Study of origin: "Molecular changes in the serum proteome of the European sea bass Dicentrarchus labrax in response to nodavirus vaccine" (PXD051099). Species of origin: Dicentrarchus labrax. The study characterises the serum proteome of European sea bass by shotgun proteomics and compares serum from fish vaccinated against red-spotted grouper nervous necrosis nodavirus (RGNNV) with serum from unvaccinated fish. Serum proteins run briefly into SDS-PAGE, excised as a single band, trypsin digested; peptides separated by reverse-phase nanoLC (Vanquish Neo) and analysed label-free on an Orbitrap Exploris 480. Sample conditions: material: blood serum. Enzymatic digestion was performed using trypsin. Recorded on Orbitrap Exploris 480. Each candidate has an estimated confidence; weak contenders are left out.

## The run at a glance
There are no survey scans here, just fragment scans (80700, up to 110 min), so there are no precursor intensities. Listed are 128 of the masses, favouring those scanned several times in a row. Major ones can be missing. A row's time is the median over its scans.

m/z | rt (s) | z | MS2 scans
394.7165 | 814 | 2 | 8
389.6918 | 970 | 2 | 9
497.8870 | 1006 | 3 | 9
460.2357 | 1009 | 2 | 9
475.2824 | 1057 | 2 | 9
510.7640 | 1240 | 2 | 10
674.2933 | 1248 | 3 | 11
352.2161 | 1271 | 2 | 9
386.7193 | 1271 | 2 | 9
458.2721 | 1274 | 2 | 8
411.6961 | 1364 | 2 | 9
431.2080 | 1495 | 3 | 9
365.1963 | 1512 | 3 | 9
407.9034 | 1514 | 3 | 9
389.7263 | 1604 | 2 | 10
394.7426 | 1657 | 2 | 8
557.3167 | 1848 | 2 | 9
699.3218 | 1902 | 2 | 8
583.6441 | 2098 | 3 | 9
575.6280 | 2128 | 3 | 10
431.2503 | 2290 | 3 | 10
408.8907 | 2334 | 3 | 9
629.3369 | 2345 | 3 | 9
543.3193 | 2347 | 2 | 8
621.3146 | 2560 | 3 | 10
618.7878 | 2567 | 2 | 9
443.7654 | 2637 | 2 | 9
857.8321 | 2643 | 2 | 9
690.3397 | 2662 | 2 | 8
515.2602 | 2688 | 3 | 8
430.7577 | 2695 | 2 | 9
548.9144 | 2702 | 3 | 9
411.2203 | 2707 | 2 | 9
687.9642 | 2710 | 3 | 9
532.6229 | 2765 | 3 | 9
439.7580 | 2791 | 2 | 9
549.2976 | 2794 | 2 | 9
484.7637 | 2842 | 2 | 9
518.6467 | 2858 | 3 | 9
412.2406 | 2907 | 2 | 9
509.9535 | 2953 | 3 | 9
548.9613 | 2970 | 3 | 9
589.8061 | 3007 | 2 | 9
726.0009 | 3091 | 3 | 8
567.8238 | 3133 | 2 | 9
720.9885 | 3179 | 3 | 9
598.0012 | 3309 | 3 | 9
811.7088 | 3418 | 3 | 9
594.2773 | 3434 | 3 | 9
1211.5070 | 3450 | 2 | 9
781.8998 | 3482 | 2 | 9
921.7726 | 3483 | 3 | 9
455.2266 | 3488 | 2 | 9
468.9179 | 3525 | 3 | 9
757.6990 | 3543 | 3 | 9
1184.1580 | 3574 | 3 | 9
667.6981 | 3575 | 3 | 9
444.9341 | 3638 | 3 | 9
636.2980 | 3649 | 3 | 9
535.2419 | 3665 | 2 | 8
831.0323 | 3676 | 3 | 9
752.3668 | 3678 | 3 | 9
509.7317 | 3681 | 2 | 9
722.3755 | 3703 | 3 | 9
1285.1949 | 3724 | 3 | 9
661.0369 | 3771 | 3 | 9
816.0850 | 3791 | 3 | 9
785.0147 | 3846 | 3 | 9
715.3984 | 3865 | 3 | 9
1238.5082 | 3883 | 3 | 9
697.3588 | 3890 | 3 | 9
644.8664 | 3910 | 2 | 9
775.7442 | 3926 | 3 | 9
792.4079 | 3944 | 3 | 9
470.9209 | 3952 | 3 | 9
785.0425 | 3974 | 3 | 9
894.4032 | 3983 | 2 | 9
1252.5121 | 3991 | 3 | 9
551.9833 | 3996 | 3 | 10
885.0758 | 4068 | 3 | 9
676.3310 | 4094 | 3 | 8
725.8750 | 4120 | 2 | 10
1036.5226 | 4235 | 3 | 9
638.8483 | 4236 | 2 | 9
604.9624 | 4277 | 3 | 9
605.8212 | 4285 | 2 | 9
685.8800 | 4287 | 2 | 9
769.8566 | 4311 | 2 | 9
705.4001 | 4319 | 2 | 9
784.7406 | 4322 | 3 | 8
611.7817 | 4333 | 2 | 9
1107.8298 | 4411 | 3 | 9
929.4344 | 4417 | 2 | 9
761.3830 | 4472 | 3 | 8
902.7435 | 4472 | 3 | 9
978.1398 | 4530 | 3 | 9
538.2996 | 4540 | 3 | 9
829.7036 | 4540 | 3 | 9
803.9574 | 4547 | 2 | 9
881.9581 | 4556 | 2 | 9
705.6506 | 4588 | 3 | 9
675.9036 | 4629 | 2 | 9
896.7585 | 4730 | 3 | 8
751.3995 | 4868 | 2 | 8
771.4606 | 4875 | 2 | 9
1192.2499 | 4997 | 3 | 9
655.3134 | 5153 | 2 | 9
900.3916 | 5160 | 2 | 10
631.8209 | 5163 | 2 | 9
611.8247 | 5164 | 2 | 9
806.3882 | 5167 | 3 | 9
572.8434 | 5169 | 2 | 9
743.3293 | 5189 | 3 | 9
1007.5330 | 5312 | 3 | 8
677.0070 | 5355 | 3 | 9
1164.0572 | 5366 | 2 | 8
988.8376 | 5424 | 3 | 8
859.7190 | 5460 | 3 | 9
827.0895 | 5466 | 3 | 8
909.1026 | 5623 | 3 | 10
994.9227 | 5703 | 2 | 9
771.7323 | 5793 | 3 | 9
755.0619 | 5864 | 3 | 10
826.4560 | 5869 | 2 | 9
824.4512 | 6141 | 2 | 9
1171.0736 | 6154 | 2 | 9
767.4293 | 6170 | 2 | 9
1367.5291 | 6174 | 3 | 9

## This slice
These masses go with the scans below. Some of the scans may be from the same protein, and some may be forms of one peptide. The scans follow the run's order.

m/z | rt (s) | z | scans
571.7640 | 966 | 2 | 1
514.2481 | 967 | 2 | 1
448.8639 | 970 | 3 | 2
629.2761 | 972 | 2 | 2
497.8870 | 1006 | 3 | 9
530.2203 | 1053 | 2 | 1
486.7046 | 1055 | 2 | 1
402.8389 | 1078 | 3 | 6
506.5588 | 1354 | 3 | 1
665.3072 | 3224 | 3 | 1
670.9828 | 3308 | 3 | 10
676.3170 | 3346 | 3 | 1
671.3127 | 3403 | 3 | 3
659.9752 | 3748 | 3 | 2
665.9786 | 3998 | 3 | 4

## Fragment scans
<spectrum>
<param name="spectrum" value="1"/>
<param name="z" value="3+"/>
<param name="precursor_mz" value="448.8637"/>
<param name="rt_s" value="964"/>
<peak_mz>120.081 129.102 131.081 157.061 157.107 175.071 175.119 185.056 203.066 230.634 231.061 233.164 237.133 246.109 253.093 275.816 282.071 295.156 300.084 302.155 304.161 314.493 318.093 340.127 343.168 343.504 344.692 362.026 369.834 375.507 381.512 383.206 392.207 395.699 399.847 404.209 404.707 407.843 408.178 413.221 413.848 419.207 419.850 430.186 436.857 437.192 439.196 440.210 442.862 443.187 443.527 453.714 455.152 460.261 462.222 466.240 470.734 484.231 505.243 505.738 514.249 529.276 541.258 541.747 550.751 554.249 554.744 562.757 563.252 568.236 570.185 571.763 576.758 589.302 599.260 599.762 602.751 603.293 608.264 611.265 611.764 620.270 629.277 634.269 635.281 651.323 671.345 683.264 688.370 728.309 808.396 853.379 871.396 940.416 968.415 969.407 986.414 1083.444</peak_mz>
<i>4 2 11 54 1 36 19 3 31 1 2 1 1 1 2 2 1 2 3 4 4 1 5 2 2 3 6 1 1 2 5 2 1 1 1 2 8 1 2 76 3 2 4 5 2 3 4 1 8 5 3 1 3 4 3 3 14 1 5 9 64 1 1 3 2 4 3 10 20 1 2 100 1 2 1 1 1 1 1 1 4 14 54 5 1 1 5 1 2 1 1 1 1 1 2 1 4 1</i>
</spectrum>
Fragment annotation:
- 175.119: y1
- 304.161: y2
- 460.261: y3
- 230.634: y3^2+
- 589.302: y4
- 295.156: y4^2+
- 688.370: y5
- 344.692: y5^2+
- 413.221: y6^2+
- 470.734: y7^2+
- 514.249: y8^2+
- 343.168: y8^3+
- 571.763: y9^2+
- 381.512: y9^3+
- 629.277: y10^2+
- 203.066: b2
- 318.093: b3
- 157.107: y1-H2O
- 671.345: y5-NH3
- 404.707: y6-NH3^2+
- 462.222: y7-NH3^2+
- 505.243: y8-H2O^2+
- 505.738: y8-NH3^2+
- 562.757: y9-H2O^2+
- 563.252: y9-NH3^2+
- 620.270: y10-H2O^2+
- 185.056: b2-H2O
- 300.084: b3-H2O
- 175.071: a2
- 442.862: precursor-H2O^3+
- 443.187: precursor-NH3^3+
- 231.061: DD internal
- 237.133: HV internal
- 253.093: DH internal
- 340.127: SDH internal
- 439.196: SDHV internal
- 455.152: DSDH internal
Peptide call: SDDSDHVERER, near certain
Protein: Hemopexin (Wap65, A1YTM9)

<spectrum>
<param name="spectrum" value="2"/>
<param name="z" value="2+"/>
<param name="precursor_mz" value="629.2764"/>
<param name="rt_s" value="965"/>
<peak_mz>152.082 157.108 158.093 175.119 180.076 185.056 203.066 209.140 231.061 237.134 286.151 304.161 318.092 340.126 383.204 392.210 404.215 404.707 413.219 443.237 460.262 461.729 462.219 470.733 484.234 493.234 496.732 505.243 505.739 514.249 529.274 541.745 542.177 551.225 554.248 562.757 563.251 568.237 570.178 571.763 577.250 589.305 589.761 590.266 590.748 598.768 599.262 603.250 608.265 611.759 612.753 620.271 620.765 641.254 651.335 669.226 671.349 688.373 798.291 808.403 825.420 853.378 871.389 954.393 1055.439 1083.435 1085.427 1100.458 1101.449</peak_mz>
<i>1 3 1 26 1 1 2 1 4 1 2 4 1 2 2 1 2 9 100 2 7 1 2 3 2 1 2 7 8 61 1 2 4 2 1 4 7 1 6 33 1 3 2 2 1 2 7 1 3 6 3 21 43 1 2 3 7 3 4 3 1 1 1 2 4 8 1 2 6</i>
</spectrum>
Against scan 1, the neutral mass is about 87.03 Da lighter. Recurring here: scan 1's y2, y3, y4, y5, y6^2+, y7^2+, y8^2+ and y9^2+. Shifted by that mass: scan 1's b3 to 231.061 (b2 here).
Fragment annotation:
- 175.119: y1
- 304.161: y2
- 460.262: y3
- 589.305: y4
- 688.373: y5
- 413.219: y6^2+
- 470.733: y7^2+
- 514.249: y8^2+
- 571.763: y9^2+
- 231.061: b2
- 318.092: b3
- 570.178: b5
- 798.291: b7
- 954.393: b8
- 1083.435: b9
- 157.108: y1-H2O
- 158.093: y1-NH3
- 286.151: y2-H2O
- 443.237: y3-NH3
- 671.349: y5-NH3
- 808.403: y6-NH3
- 404.215: y6-H2O^2+
- 404.707: y6-NH3^2+
- 461.729: y7-H2O^2+
- 462.219: y7-NH3^2+
- 505.243: y8-H2O^2+
- 505.739: y8-NH3^2+
- 562.757: y9-H2O^2+
- 563.251: y9-NH3^2+
- 203.066: a2
- 1055.439: a9
- 620.271: precursor-H2O^2+
- 620.765: precursor-NH3^2+
- 209.140: HV-CO internal
- 237.134: HV internal
- 340.126: SDH internal
Peptide call: DDSDHVERER, near certain
Protein: Hemopexin (Wap65, A1YTM9)

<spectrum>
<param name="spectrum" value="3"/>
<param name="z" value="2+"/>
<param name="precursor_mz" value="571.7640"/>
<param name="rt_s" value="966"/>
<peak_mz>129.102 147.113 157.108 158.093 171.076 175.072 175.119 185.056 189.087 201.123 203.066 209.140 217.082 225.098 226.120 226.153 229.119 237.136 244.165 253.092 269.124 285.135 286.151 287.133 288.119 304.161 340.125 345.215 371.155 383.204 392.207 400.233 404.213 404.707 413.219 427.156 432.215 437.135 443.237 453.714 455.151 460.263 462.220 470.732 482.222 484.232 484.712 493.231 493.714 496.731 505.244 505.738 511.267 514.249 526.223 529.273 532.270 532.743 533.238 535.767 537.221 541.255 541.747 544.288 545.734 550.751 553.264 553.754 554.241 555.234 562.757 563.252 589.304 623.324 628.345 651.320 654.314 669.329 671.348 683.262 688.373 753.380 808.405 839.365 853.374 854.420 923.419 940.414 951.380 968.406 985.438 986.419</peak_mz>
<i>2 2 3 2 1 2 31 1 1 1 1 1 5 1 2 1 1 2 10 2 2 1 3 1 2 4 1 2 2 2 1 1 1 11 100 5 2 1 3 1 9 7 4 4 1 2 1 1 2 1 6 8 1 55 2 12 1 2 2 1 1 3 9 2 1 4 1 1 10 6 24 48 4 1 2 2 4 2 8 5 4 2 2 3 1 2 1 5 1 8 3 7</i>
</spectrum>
Compared with scan 2, this peptide measures about 115.02 Da lighter. Recurring here: scan 2's y1, y2, y3, y4, y5, y6^2+, y7^2+ and y8^2+. Shifted by that mass: scan 2's b3 to 203.066 (b2 here), b5 to 455.151 (b4 here), b7 to 683.262 (b6 here), b8 to 839.365 (b7 here), b9 to 968.406 (b8 here).
Fragment annotation:
- 175.119: y1
- 304.161: y2
- 460.263: y3
- 589.304: y4
- 688.373: y5
- 413.219: y6^2+
- 470.732: y7^2+
- 514.249: y8^2+
- 203.066: b2
- 455.151: b4
- 683.262: b6
- 839.365: b7
- 968.406: b8
- 484.712: b8^2+
- 157.108: y1-H2O
- 158.093: y1-NH3
- 286.151: y2-H2O
- 287.133: y2-NH3
- 443.237: y3-NH3
- 671.348: y5-NH3
- 808.405: y6-NH3
- 404.213: y6-H2O^2+
- 404.707: y6-NH3^2+
- 462.220: y7-NH3^2+
- 505.244: y8-H2O^2+
- 505.738: y8-NH3^2+
- 185.056: b2-H2O
- 951.380: b8-NH3
- 175.072: a2
- 427.156: a4
- 940.414: a8
- 562.757: precursor-H2O^2+
- 563.252: precursor-NH3^2+
- 201.123: VE-CO internal
- 209.140: HV-CO internal
- 225.098: DH-CO internal
- 229.119: VE internal
- 237.136: HV internal
- 253.092: DH internal
- 340.125: SDH internal
Peptide call: DSDHVERER, near certain
Protein: Hemopexin (Wap65, A1YTM9)

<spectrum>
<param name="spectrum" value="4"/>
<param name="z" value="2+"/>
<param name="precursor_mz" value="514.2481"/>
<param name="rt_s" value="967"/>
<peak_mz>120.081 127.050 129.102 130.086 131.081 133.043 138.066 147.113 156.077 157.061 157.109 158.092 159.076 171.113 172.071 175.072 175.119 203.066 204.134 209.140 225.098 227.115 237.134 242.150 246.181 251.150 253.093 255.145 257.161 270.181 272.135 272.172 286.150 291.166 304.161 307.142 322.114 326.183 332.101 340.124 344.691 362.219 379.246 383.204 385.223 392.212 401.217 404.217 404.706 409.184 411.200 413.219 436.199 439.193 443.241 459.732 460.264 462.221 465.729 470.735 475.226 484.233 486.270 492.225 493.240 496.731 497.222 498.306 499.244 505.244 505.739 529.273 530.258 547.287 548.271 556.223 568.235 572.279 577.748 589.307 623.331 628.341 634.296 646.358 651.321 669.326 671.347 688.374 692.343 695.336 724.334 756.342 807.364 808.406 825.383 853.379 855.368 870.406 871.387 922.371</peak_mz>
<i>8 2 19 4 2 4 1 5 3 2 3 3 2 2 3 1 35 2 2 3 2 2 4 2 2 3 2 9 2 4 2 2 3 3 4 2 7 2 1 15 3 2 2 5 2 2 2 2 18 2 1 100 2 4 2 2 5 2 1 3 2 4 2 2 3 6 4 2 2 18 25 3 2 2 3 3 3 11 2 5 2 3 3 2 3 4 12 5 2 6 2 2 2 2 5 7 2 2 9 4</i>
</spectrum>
Relative to scan 3, the neutral mass is about 115.03 Da lighter. Recurring here: scan 3's y1, y2, y3, y4, y5, y6^2+ and y7^2+. Shifted by that mass: that scan's b4 to 340.124 (b3 here), b6 to 568.235 (b5 here), b7 to 724.334 (b6 here), b8 to 853.379 (b7 here).
Fragment annotation:
- 175.119: y1
- 304.161: y2
- 460.264: y3
- 589.307: y4
- 688.374: y5
- 344.691: y5^2+
- 413.219: y6^2+
- 470.735: y7^2+
- 203.066: b2
- 340.124: b3
- 439.193: b4
- 568.235: b5
- 724.334: b6
- 853.379: b7
- 157.109: y1-H2O
- 158.092: y1-NH3
- 286.150: y2-H2O
- 443.241: y3-NH3
- 572.279: y4-NH3
- 671.347: y5-NH3
- 808.406: y6-NH3
- 404.217: y6-H2O^2+
- 404.706: y6-NH3^2+
- 462.221: y7-NH3^2+
- 322.114: b3-H2O
- 175.072: a2
- 411.200: a4
- 825.383: a7
- 505.244: precursor-H2O^2+
- 505.739: precursor-NH3^2+
- 209.140: HV-CO internal
- 225.098: DH-CO internal
- 237.134: HV internal
- 253.093: DH internal
Peptide call: SDHVERER, near certain
Protein: Hemopexin (Wap65, A1YTM9)

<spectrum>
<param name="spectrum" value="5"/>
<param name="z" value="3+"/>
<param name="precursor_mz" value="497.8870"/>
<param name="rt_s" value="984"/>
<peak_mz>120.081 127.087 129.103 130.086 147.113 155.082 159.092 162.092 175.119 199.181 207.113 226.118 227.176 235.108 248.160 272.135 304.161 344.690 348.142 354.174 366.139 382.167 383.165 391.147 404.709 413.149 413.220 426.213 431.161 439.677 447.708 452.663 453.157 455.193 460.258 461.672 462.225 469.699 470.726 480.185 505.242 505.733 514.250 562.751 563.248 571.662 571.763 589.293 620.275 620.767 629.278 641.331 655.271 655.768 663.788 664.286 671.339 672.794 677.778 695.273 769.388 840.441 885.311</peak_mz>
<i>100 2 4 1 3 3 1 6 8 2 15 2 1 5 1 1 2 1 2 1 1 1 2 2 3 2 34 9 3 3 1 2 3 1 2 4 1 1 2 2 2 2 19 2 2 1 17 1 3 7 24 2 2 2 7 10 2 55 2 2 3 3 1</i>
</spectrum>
Relative to scan 1, this peptide measures about 147.07 Da heavier. Shared peaks include that scan's y1, y2, y3, y5^2+, y6^2+, y8^2+, y9^2+ and y10^2+.
Fragment annotation:
- 175.119: y1
- 304.161: y2
- 460.258: y3
- 344.690: y5^2+
- 413.220: y6^2+
- 514.250: y8^2+
- 571.763: y9^2+
- 629.278: y10^2+
- 672.794: y11^2+
- 235.108: b2
- 404.709: y6-NH3^2+
- 462.225: y7-NH3^2+
- 505.242: y8-H2O^2+
- 505.733: y8-NH3^2+
- 563.248: y9-NH3^2+
- 620.275: y10-H2O^2+
- 620.767: y10-NH3^2+
- 663.788: y11-H2O^2+
- 664.286: y11-NH3^2+
- 207.113: a2
- 120.081: Imm-F
Peptide call: FSDDSDHVERER, near certain
Protein: Hemopexin (Wap65, A1YTM9)

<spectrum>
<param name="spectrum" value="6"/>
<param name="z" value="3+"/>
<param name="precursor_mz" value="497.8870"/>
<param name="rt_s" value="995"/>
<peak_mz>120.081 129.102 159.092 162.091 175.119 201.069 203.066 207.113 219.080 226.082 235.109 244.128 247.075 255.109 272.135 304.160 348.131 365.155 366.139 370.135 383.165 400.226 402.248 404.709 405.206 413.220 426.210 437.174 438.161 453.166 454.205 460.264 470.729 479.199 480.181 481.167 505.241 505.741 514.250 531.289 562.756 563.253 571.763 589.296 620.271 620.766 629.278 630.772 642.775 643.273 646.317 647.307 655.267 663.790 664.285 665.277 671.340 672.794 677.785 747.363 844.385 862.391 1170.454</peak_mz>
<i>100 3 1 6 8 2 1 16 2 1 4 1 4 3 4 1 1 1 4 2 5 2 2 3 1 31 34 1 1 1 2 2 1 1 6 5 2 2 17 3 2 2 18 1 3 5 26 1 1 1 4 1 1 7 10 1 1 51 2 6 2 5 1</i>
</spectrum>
The same precursor as scan 5 and at about the same time. The peaks in common include scan 5's y1, y2, y3, y6^2+, y8^2+, y9^2+, y10^2+ and y11^2+.
Fragment annotation:
- 175.119: y1
- 304.160: y2
- 460.264: y3
- 413.220: y6^2+
- 470.729: y7^2+
- 514.250: y8^2+
- 571.763: y9^2+
- 629.278: y10^2+
- 672.794: y11^2+
- 235.109: b2
- 404.709: y6-NH3^2+
- 505.241: y8-H2O^2+
- 505.741: y8-NH3^2+
- 562.756: y9-H2O^2+
- 563.253: y9-NH3^2+
- 620.271: y10-H2O^2+
- 620.766: y10-NH3^2+
- 663.790: y11-H2O^2+
- 664.285: y11-NH3^2+
- 207.113: a2
- 203.066: SD internal
- 120.081: Imm-F
Peptide call: FSDDSDHVERER, near certain
Protein: Hemopexin (Wap65, A1YTM9)

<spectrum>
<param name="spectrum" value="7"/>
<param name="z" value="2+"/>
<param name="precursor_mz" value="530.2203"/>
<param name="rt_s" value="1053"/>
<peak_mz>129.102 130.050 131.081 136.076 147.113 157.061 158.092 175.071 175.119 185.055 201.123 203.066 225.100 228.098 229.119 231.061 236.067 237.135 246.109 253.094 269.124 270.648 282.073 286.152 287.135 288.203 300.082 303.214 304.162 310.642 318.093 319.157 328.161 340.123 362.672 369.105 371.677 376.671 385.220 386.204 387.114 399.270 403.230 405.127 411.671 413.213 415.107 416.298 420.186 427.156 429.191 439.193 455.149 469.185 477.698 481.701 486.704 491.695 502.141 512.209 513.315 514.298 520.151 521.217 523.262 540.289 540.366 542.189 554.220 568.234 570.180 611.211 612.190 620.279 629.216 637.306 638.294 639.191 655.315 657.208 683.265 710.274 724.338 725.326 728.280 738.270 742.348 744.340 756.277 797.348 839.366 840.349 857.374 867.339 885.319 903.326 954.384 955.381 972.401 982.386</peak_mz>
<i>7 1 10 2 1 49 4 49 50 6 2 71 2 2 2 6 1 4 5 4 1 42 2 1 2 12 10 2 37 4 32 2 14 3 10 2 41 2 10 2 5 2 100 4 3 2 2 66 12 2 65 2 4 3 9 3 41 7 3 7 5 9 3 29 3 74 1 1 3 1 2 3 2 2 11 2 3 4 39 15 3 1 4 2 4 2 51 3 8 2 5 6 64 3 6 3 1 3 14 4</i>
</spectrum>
Against scan 1, the neutral mass is about 285.14 Da lighter. Recurring here: that scan's b2, b3, y1 and y2. Moved by the same mass, divided by the ion's charge: scan 1's y5 to 403.230 (y3 here), y6^2+ to 270.648 (y4^2+ here), y7^2+ to 328.161 (y5^2+ here), y8^2+ to 371.677 (y6^2+ here), y9^2+ to 429.191 (y7^2+ here).
Fragment annotation:
- 175.119: y1
- 304.162: y2
- 403.230: y3
- 540.289: y4
- 270.648: y4^2+
- 655.315: y5
- 328.161: y5^2+
- 742.348: y6
- 371.677: y6^2+
- 857.374: y7
- 429.191: y7^2+
- 972.401: y8
- 486.704: y8^2+
- 203.066: b2
- 318.093: b3
- 405.127: b4
- 520.151: b5
- 657.208: b6
- 756.277: b7
- 885.319: b8
- 158.092: y1-NH3
- 286.152: y2-H2O
- 287.135: y2-NH3
- 385.220: y3-H2O
- 386.204: y3-NH3
- 523.262: y4-NH3
- 637.306: y5-H2O
- 638.294: y5-NH3
- 319.157: y5-H2O^2+
- 724.338: y6-H2O
- 725.326: y6-NH3
- 362.672: y6-H2O^2+
- 839.366: y7-H2O
- 840.349: y7-NH3
- 420.186: y7-H2O^2+
- 954.384: y8-H2O
- 955.381: y8-NH3
- 477.698: y8-H2O^2+
- 185.055: b2-H2O
- 300.082: b3-H2O
- 387.114: b4-H2O
- 502.141: b5-H2O
- 738.270: b7-H2O
- 175.071: a2
- 629.216: a6
- 728.280: a7
- 521.217: precursor-H2O^2+
- 201.123: VE-CO internal
- 225.100: DH-CO internal
- 229.119: VE internal
- 231.061: DD internal
- 237.135: HV internal
- 253.094: DH internal
- 340.123: SDH internal
- 439.193: SDHV internal
- 455.149: DSDH internal
Peptide call: SDDSDHVER, near certain
Protein: Hemopexin (Wap65, A1YTM9)

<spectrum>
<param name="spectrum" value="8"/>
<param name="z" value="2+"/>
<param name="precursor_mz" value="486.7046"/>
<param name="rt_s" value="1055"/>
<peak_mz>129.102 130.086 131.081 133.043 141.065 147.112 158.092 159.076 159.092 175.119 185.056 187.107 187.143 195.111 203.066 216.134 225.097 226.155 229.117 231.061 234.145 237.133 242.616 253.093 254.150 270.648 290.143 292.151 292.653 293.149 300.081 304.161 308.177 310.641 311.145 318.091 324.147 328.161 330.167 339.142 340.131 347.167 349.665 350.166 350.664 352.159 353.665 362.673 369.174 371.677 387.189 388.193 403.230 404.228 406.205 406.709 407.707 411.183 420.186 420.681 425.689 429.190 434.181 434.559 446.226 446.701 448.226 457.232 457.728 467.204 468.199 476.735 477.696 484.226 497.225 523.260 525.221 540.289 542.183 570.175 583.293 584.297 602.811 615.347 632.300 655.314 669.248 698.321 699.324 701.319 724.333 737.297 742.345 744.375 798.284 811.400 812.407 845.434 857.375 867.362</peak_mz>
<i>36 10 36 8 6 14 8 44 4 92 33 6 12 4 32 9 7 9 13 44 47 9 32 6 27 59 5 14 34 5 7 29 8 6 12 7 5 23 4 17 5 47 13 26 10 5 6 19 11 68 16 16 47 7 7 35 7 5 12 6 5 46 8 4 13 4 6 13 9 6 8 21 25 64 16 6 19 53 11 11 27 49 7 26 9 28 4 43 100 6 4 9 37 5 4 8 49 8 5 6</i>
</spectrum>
Relative to scan 7, this peptide measures about 87.03 Da lighter. Recurring here: scan 7's y4, y4^2+, y5, y5^2+, y6, y6^2+, y7 and y7^2+. Moved by the same mass: that scan's b3 to 231.061 (b2 here), b4 to 318.091 (b3 here), b6 to 570.175 (b5 here), b7 to 669.248 (b6 here), b8 to 798.284 (b7 here).
Fragment annotation:
- 175.119: y1
- 304.161: y2
- 403.230: y3
- 540.289: y4
- 270.648: y4^2+
- 655.314: y5
- 328.161: y5^2+
- 742.345: y6
- 371.677: y6^2+
- 857.375: y7
- 429.190: y7^2+
- 231.061: b2
- 318.091: b3
- 570.175: b5
- 669.248: b6
- 798.284: b7
- 158.092: y1-NH3
- 523.260: y4-NH3
- 724.333: y6-H2O
- 362.673: y6-H2O^2+
- 420.186: y7-H2O^2+
- 420.681: y7-NH3^2+
- 300.081: b3-H2O
- 203.066: a2
- 542.183: a5
- 477.696: precursor-H2O^2+
- 352.159: DHV internal
Peptide call: DDSDHVER, near certain
Protein: Hemopexin (Wap65, A1YTM9)

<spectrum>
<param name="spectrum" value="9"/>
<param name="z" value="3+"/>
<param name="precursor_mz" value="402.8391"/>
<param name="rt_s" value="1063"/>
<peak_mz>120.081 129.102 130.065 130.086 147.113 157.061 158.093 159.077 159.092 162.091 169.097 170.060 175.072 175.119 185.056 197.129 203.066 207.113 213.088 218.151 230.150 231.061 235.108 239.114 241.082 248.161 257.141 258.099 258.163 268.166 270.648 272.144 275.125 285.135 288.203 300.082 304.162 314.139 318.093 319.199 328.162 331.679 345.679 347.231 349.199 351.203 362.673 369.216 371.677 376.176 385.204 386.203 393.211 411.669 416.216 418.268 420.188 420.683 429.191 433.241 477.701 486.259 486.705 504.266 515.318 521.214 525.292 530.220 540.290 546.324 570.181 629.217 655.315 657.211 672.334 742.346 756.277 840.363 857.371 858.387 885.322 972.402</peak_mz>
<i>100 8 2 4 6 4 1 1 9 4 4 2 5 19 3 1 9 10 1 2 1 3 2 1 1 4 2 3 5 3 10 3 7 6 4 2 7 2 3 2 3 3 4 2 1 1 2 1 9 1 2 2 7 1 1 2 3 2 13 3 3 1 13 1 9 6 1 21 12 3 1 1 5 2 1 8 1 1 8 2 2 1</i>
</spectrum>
Against scan 7, the neutral mass is about 147.07 Da heavier. Recurring here: that scan's y5, y5^2+, y6, y6^2+, y7, y7^2+, y8 and y8^2+.
Fragment annotation:
- 175.119: y1
- 304.162: y2
- 540.290: y4
- 270.648: y4^2+
- 655.315: y5
- 328.162: y5^2+
- 742.346: y6
- 371.677: y6^2+
- 857.371: y7
- 429.191: y7^2+
- 972.402: y8
- 486.705: y8^2+
- 530.220: y9^2+
- 235.108: b2
- 158.093: y1-NH3
- 386.203: y3-NH3
- 362.673: y6-H2O^2+
- 420.188: y7-H2O^2+
- 477.701: y8-H2O^2+
- 521.214: y9-H2O^2+
- 207.113: a2
- 175.072: SD-CO internal
- 185.056: SD-H2O internal
- 203.066: SD internal
- 231.061: DD internal
- 300.082: SDD-H2O internal
- 318.093: SDD internal
- 120.081: Imm-F
Peptide call: FSDDSDHVER, near certain
Protein: Hemopexin (Wap65, A1YTM9)
Another precursor seems to contribute: HHTKWPAVTK, 3+, precursor 402.22. Ions: y1 147.113, y2 248.161, b2 275.125, y3 347.231, b3 376.176, y4 418.268, b4 504.266, y5 515.318

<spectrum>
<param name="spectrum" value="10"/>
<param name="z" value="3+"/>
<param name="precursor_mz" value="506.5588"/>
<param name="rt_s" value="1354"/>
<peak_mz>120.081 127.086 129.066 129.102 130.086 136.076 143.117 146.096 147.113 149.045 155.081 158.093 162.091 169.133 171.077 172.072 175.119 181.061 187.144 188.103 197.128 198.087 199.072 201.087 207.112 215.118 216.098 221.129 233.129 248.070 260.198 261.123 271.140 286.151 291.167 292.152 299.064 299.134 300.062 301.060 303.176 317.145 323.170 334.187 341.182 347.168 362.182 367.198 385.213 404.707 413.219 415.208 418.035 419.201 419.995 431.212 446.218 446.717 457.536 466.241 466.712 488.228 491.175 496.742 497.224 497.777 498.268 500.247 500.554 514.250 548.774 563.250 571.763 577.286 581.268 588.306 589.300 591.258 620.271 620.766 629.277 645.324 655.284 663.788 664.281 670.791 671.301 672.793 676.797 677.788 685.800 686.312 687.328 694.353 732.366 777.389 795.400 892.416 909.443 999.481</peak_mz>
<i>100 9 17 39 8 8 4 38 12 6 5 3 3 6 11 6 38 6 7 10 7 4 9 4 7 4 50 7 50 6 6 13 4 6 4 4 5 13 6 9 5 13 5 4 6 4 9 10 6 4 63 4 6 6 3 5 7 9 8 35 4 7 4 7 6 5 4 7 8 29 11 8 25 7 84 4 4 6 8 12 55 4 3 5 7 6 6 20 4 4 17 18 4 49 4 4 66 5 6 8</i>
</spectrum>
Relative to scan 5, the neutral mass is about 26.02 Da heavier. Shared peaks include scan 5's y1, y6^2+, y8^2+, y9^2+, y10^2+ and y11^2+. Moved by the same mass: that scan's b2 to 261.123.
Fragment annotation:
- 175.119: y1
- 589.300: y4
- 413.219: y6^2+
- 514.250: y8^2+
- 571.763: y9^2+
- 629.277: y10^2+
- 672.793: y11^2+
- 261.123: b2
- 491.175: b4
- 158.093: y1-NH3
- 286.151: y2-H2O
- 404.707: y6-NH3^2+
- 563.250: y9-NH3^2+
- 620.271: y10-H2O^2+
- 620.766: y10-NH3^2+
- 663.788: y11-H2O^2+
- 664.281: y11-NH3^2+
- 146.096: a1
- 233.129: a2
- 500.554: precursor-H2O^3+
- 120.081: Imm-F
Peptide call: [+26.0157]-FSDDSDHVERER, likely
Protein: Hemopexin (Wap65, A1YTM9), if the peptide is right

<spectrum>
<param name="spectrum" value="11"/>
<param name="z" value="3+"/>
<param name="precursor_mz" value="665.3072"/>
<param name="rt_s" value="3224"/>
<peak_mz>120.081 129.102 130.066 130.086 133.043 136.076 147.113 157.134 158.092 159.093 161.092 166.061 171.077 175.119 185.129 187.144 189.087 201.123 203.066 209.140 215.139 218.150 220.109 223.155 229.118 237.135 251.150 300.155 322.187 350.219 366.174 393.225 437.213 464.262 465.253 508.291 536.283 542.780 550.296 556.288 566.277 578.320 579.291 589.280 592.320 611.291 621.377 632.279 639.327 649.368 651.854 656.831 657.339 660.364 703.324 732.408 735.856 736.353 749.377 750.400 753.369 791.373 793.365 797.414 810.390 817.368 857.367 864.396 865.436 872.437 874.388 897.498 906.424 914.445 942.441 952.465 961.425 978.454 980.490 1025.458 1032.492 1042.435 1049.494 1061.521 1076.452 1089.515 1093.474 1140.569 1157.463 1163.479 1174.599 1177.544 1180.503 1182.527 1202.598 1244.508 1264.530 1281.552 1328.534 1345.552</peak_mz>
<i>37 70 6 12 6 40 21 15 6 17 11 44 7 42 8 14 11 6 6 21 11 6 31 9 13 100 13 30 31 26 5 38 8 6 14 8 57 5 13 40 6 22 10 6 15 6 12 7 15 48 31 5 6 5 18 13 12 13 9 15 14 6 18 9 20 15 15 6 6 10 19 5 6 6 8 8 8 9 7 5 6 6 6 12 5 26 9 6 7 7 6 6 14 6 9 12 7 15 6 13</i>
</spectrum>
Fragment annotation:
- 175.119: y1
- 322.187: y2
- 393.225: y3
- 556.288: y4
- 703.324: y5
- 817.368: y6
- 874.388: y7
- 1042.435: y9
- 1157.463: y10
- 1244.508: y11
- 1345.552: y12
- 237.135: b2
- 350.219: b3
- 536.283: b5
- 649.368: b6
- 952.465: b9
- 1049.494: b10
- 1177.544: b12
- 589.280: b12^2+
- 158.092: y1-NH3
- 639.327: y5-CH4SO
- 753.369: y6-CH4SO
- 810.390: y7-CH4SO
- 857.367: y7-NH3
- 1093.474: y10-CH4SO
- 1180.503: y11-CH4SO
- 1281.552: y12-CH4SO
- 1328.534: y12-NH3
- 732.408: b7-H2O
- 209.140: a2
- 508.291: a5
- 157.134: AI-CO internal
- 161.092: TS-CO internal
- 171.077: TS-H2O internal
- 185.129: AI internal
- 187.144: IT-CO internal
- 189.087: TS internal
- 201.123: LD-CO internal
- 203.066: SD internal
- 215.139: IT internal
- 223.155: HL-CO internal
- 229.118: LD internal
- 251.150: HL internal
- 300.155: LDA internal
- 437.213: HLDA internal
- 120.081: Imm-F
- 136.076: Imm-Y
Peptide call: VHLDAITSDN[-17.0265]AGNM[+15.9949]YAFR, likely
Protein: Hemopexin (Wap65, A1YTM9), if the peptide is right

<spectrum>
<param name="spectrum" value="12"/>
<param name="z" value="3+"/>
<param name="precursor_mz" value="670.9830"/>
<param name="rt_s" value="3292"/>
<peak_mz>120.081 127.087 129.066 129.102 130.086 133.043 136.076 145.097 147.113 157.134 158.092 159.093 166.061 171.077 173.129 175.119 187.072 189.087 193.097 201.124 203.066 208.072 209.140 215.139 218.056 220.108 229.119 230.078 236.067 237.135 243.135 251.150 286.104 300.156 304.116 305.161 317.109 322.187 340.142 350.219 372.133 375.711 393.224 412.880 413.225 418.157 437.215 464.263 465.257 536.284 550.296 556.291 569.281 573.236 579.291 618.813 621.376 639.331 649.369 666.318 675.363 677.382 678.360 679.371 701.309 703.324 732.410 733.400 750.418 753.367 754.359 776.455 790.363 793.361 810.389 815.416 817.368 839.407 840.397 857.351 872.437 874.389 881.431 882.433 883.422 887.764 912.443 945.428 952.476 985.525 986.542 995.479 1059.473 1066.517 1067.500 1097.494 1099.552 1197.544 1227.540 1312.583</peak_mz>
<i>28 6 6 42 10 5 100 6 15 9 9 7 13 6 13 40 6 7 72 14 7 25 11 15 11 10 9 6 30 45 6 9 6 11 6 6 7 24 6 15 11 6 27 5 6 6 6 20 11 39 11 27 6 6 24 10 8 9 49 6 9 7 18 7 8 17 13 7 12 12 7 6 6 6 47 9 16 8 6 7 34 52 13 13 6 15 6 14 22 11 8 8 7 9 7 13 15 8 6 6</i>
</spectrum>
Fragment annotation:
- 175.119: y1
- 322.187: y2
- 393.224: y3
- 556.291: y4
- 703.324: y5
- 817.368: y6
- 874.389: y7
- 945.428: y8
- 1059.473: y9
- 237.135: b2
- 350.219: b3
- 536.284: b5
- 649.369: b6
- 750.418: b7
- 375.711: b7^2+
- 952.476: b9
- 1066.517: b10
- 569.281: b11^2+
- 158.092: y1-NH3
- 305.161: y2-NH3
- 753.367: y6-CH4SO
- 810.389: y7-CH4SO
- 881.431: y8-CH4SO
- 732.410: b7-H2O
- 209.140: a2
- 621.376: a6
- 129.066: AG internal
- 171.077: TS-H2O internal
- 187.072: DA internal
- 189.087: TS internal
- 201.124: LD-CO internal
- 203.066: SD internal
- 215.139: IT internal
- 229.119: LD internal
- 230.078: DN internal
- 251.150: HL internal
- 286.104: TSD-H2O internal
- 300.156: LDA internal
- 304.116: TSD internal
- 317.109: SDN internal
- 418.157: TSDN internal
- 437.215: HLDA internal
- 120.081: Imm-F
- 136.076: Imm-Y
- 882.433: y8-CH4SO isotope
Peptide call: VHLDAITSDNAGNM[+15.9949]YAFR, near certain
Protein: Hemopexin (Wap65, A1YTM9)

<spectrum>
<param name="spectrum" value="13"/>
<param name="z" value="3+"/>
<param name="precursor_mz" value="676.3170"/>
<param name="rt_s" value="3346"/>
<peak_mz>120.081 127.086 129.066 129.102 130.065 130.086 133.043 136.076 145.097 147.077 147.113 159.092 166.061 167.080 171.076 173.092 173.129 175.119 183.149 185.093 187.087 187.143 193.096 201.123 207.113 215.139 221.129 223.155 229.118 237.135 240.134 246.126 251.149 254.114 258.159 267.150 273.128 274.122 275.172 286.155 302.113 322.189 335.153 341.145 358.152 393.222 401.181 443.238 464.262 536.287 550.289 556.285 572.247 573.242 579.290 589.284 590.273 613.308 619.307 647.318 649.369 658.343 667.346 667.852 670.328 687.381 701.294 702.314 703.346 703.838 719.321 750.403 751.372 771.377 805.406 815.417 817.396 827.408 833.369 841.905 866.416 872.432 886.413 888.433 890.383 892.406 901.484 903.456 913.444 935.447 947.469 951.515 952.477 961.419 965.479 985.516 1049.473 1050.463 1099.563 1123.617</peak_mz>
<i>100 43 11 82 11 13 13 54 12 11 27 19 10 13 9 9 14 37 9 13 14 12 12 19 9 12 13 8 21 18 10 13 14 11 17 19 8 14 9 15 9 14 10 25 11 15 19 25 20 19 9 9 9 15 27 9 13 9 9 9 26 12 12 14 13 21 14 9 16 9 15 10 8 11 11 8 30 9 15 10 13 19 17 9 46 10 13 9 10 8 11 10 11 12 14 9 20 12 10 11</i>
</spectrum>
Against scan 12, the neutral mass is about 16.00 Da heavier. The peaks in common include that scan's b5, b6, b7, b9, y1, y2, y3 and y4. Moved by the same mass: that scan's y5 to 719.321, y6 to 833.369, y7 to 890.383, y8 to 961.419.
Fragment annotation:
- 175.119: y1
- 322.189: y2
- 393.222: y3
- 556.285: y4
- 719.321: y5
- 833.369: y6
- 890.383: y7
- 961.419: y8
- 237.135: b2
- 536.287: b5
- 649.369: b6
- 750.403: b7
- 952.477: b9
- 1049.473: b10-NH3
- 589.284: b12-NH3^2+
- 120.081: Imm-F
- 136.076: Imm-Y
Peptide call: VHLDAITSDNAGNM[+31.9898]YAFR, very likely
Protein: Hemopexin (Wap65, A1YTM9)

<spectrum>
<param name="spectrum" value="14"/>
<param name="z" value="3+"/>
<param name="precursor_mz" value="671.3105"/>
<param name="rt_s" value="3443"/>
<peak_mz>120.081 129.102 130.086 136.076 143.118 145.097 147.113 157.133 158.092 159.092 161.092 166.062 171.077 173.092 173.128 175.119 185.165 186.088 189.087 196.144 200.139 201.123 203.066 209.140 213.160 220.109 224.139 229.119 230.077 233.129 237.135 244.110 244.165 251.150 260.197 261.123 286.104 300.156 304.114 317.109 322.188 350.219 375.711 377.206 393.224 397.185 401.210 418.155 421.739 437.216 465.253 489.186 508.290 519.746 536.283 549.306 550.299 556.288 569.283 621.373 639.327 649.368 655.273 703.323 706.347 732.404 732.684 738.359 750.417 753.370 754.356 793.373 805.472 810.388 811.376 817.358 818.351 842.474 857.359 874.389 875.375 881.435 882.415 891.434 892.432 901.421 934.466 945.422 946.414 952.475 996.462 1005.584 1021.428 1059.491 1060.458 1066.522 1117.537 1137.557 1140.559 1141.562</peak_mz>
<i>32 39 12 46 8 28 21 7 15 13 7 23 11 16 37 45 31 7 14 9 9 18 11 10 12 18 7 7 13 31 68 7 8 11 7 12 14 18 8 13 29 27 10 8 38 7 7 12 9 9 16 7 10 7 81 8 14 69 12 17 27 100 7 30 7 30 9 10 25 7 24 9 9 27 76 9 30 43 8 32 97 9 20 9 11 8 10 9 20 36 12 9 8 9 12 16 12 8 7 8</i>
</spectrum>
Against scan 12, the neutral mass is about 0.98 Da heavier. Shared peaks include scan 12's b9, b10, b11^2+, y1, y2, y3, y4 and y5. Shifted by that mass: scan 12's y6 to 818.351, y7 to 875.375, y8 to 946.414, y9 to 1060.458.
Fragment annotation:
- 175.119: y1
- 322.188: y2
- 393.224: y3
- 556.288: y4
- 703.323: y5
- 818.351: y6
- 875.375: y7
- 946.414: y8
- 1060.458: y9
- 237.135: b2
- 350.219: b3
- 233.129: b4^2+
- 536.283: b5
- 649.368: b6
- 750.417: b7
- 375.711: b7^2+
- 952.475: b9
- 1066.522: b10
- 1137.557: b11
- 569.283: b11^2+
- 158.092: y1-NH3
- 639.327: y5-CH4SO
- 754.356: y6-CH4SO
- 811.376: y7-CH4SO
- 882.415: y8-CH4SO
- 732.404: b7-H2O
- 934.466: b9-H2O
- 209.140: a2
- 508.290: a5
- 621.373: a6
- 161.092: TS-CO internal
- 171.077: TS-H2O internal
- 186.088: NA internal
- 189.087: TS internal
- 201.123: LD-CO internal
- 203.066: SD internal
- 229.119: LD internal
- 230.077: DN internal
- 251.150: HL internal
- 286.104: TSD-H2O internal
- 300.156: LDA internal
- 304.114: TSD internal
- 317.109: SDN internal
- 418.155: TSDN internal
- 437.216: HLDA internal
- 120.081: Imm-F
- 136.076: Imm-Y
Peptide call: VHLDAITSDNAGN[+0.9840]M[+15.9949]YAFR, near certain
Protein: Hemopexin (Wap65, A1YTM9)

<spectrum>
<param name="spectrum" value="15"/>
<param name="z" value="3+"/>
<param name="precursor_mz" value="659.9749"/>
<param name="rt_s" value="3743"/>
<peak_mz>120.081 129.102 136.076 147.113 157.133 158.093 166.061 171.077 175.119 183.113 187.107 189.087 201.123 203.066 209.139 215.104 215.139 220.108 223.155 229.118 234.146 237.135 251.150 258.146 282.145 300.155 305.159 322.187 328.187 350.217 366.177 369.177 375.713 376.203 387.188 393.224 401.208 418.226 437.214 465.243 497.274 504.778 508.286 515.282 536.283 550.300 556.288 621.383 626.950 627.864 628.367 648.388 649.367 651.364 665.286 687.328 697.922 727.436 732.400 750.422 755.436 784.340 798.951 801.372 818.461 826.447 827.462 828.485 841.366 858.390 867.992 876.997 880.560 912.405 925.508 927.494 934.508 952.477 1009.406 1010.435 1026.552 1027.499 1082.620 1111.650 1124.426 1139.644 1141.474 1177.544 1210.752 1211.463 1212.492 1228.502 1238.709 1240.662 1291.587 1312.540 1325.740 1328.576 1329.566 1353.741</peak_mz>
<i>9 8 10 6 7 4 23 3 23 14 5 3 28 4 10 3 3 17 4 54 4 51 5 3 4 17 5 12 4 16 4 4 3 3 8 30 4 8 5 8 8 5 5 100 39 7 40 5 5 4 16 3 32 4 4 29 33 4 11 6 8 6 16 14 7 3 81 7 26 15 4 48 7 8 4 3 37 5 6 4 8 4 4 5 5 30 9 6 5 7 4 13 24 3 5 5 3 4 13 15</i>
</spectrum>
Relative to scan 12, the neutral mass is about 33.02 Da lighter. The peaks in common include that scan's b6, b7, b7^2+, b9, y1, y2, y3 and y4.
Fragment annotation:
- 175.119: y1
- 322.187: y2
- 393.224: y3
- 556.288: y4
- 687.328: y5
- 801.372: y6
- 858.390: y7
- 1141.474: y10
- 1228.502: y11
- 1329.566: y12
- 665.286: y12^2+
- 626.950: y17^3+
- 237.135: b2
- 350.217: b3
- 465.243: b4
- 536.283: b5
- 649.367: b6
- 750.422: b7
- 375.713: b7^2+
- 952.477: b9
- 1177.544: b12
- 1291.587: b13
- 158.093: y1-NH3
- 305.159: y2-NH3
- 376.203: y3-NH3
- 784.340: y6-NH3
- 841.366: y7-NH3
- 912.405: y8-NH3
- 1009.406: y9-NH3
- 1211.463: y11-NH3
- 1312.540: y12-NH3
- 732.400: b7-H2O
- 209.139: a2
- 508.286: a5
- 300.155: LDA internal
- 366.177: HLD internal
- 437.214: HLDA internal
- 120.081: Imm-F
- 136.076: Imm-Y
Peptide call: VHLDAITSDN[-17.0265]AGNMYAFR, toss-up
Protein: Hemopexin (Wap65, A1YTM9), if the peptide is right

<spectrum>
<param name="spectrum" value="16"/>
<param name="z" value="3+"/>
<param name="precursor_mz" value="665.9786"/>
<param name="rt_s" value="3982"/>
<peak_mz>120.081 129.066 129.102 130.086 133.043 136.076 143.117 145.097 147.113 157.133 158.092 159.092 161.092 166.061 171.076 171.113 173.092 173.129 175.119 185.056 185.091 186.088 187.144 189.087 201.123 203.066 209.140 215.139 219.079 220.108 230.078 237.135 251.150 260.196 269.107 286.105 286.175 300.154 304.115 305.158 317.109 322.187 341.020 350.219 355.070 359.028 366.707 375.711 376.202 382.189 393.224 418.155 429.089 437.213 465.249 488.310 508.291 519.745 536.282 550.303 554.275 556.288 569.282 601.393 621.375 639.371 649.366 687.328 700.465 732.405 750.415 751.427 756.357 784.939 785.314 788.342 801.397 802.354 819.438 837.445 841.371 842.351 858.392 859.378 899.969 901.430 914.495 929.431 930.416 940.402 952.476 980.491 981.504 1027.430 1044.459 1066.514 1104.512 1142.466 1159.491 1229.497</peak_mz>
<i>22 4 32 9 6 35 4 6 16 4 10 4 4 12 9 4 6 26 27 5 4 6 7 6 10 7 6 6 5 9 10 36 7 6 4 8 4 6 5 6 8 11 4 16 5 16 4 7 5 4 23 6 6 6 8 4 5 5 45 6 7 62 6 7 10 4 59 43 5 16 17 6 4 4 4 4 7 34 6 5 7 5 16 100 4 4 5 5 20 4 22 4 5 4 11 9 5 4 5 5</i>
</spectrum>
Compared with scan 14, this peptide measures about 16.00 Da lighter. The peaks in common include scan 14's b7^2+, b9, b10, b11^2+, y1, y2, y3 and y4. Shifted by that mass: that scan's y5 to 687.328, y6 to 802.354, y7 to 859.378, y8 to 930.416, y9 to 1044.459.
Fragment annotation:
- 175.119: y1
- 322.187: y2
- 393.224: y3
- 556.288: y4
- 687.328: y5
- 802.354: y6
- 859.378: y7
- 930.416: y8
- 1044.459: y9
- 1159.491: y10
- 237.135: b2
- 350.219: b3
- 465.249: b4
- 536.282: b5
- 649.366: b6
- 750.415: b7
- 375.711: b7^2+
- 837.445: b8
- 952.476: b9
- 1066.514: b10
- 569.282: b11^2+
- 158.092: y1-NH3
- 305.158: y2-NH3
- 376.202: y3-NH3
- 842.351: y7-NH3
- 1027.430: y9-NH3
- 1142.466: y10-NH3
- 1229.497: y11-NH3
- 732.405: b7-H2O
- 366.707: b7-H2O^2+
- 819.438: b8-H2O
- 209.140: a2
- 508.291: a5
- 621.375: a6
- 129.066: AG internal
- 161.092: TS-CO internal
- 171.076: TS-H2O internal
- 185.056: SD-H2O internal
- 186.088: NA internal
- 187.144: IT-CO internal
- 189.087: TS internal
- 203.066: SD internal
- 215.139: IT internal
- 230.078: DN internal
- 251.150: HL internal
- 286.105: TSD-H2O internal
- 286.175: AIT internal
- 300.154: LDA internal
- 304.115: TSD internal
- 317.109: SDN internal
- 418.155: TSDN internal
- 437.213: HLDA internal
- 120.081: Imm-F
- 136.076: Imm-Y
Peptide call: VHLDAITSDNAGN[+0.9840]MYAFR, near certain
Protein: Hemopexin (Wap65, A1YTM9)

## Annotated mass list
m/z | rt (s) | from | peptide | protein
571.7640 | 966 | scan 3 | DSDHVERER | Wap65
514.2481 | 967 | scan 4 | SDHVERER | Wap65
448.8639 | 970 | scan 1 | SDDSDHVERER | Wap65
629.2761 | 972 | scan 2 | DDSDHVERER | Wap65
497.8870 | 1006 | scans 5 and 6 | FSDDSDHVERER | Wap65
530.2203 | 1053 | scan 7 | SDDSDHVER | Wap65
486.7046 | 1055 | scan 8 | DDSDHVER | Wap65
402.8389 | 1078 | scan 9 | FSDDSDHVER | Wap65
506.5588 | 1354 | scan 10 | [+26.0157]-FSDDSDHVERER (uncertain) | Wap65, if the peptide is right
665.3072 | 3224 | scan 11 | VHLDAITSDN[-17.0265]AGNM[+15.9949]YAFR (uncertain) | Wap65, if the peptide is right
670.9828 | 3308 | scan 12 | VHLDAITSDNAGNM[+15.9949]YAFR | Wap65
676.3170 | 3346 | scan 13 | VHLDAITSDNAGNM[+31.9898]YAFR | Wap65
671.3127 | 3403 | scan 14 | VHLDAITSDNAGN[+0.9840]M[+15.9949]YAFR | Wap65
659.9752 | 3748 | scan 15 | VHLDAITSDN[-17.0265]AGNMYAFR (uncertain) | Wap65, if the peptide is right
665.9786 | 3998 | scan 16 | VHLDAITSDNAGN[+0.9840]MYAFR | Wap65

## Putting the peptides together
- Scans 1, 2, 3, 4, 5, 6, 7, 8, 9, 12, 13, 14 and 16: 9 peptides of Hemopexin (Wap65, A1YTM9). These scans cover residues 226-237 and 241-258 of its 427 residues. Scans 10, 11 and 15 may belong here too.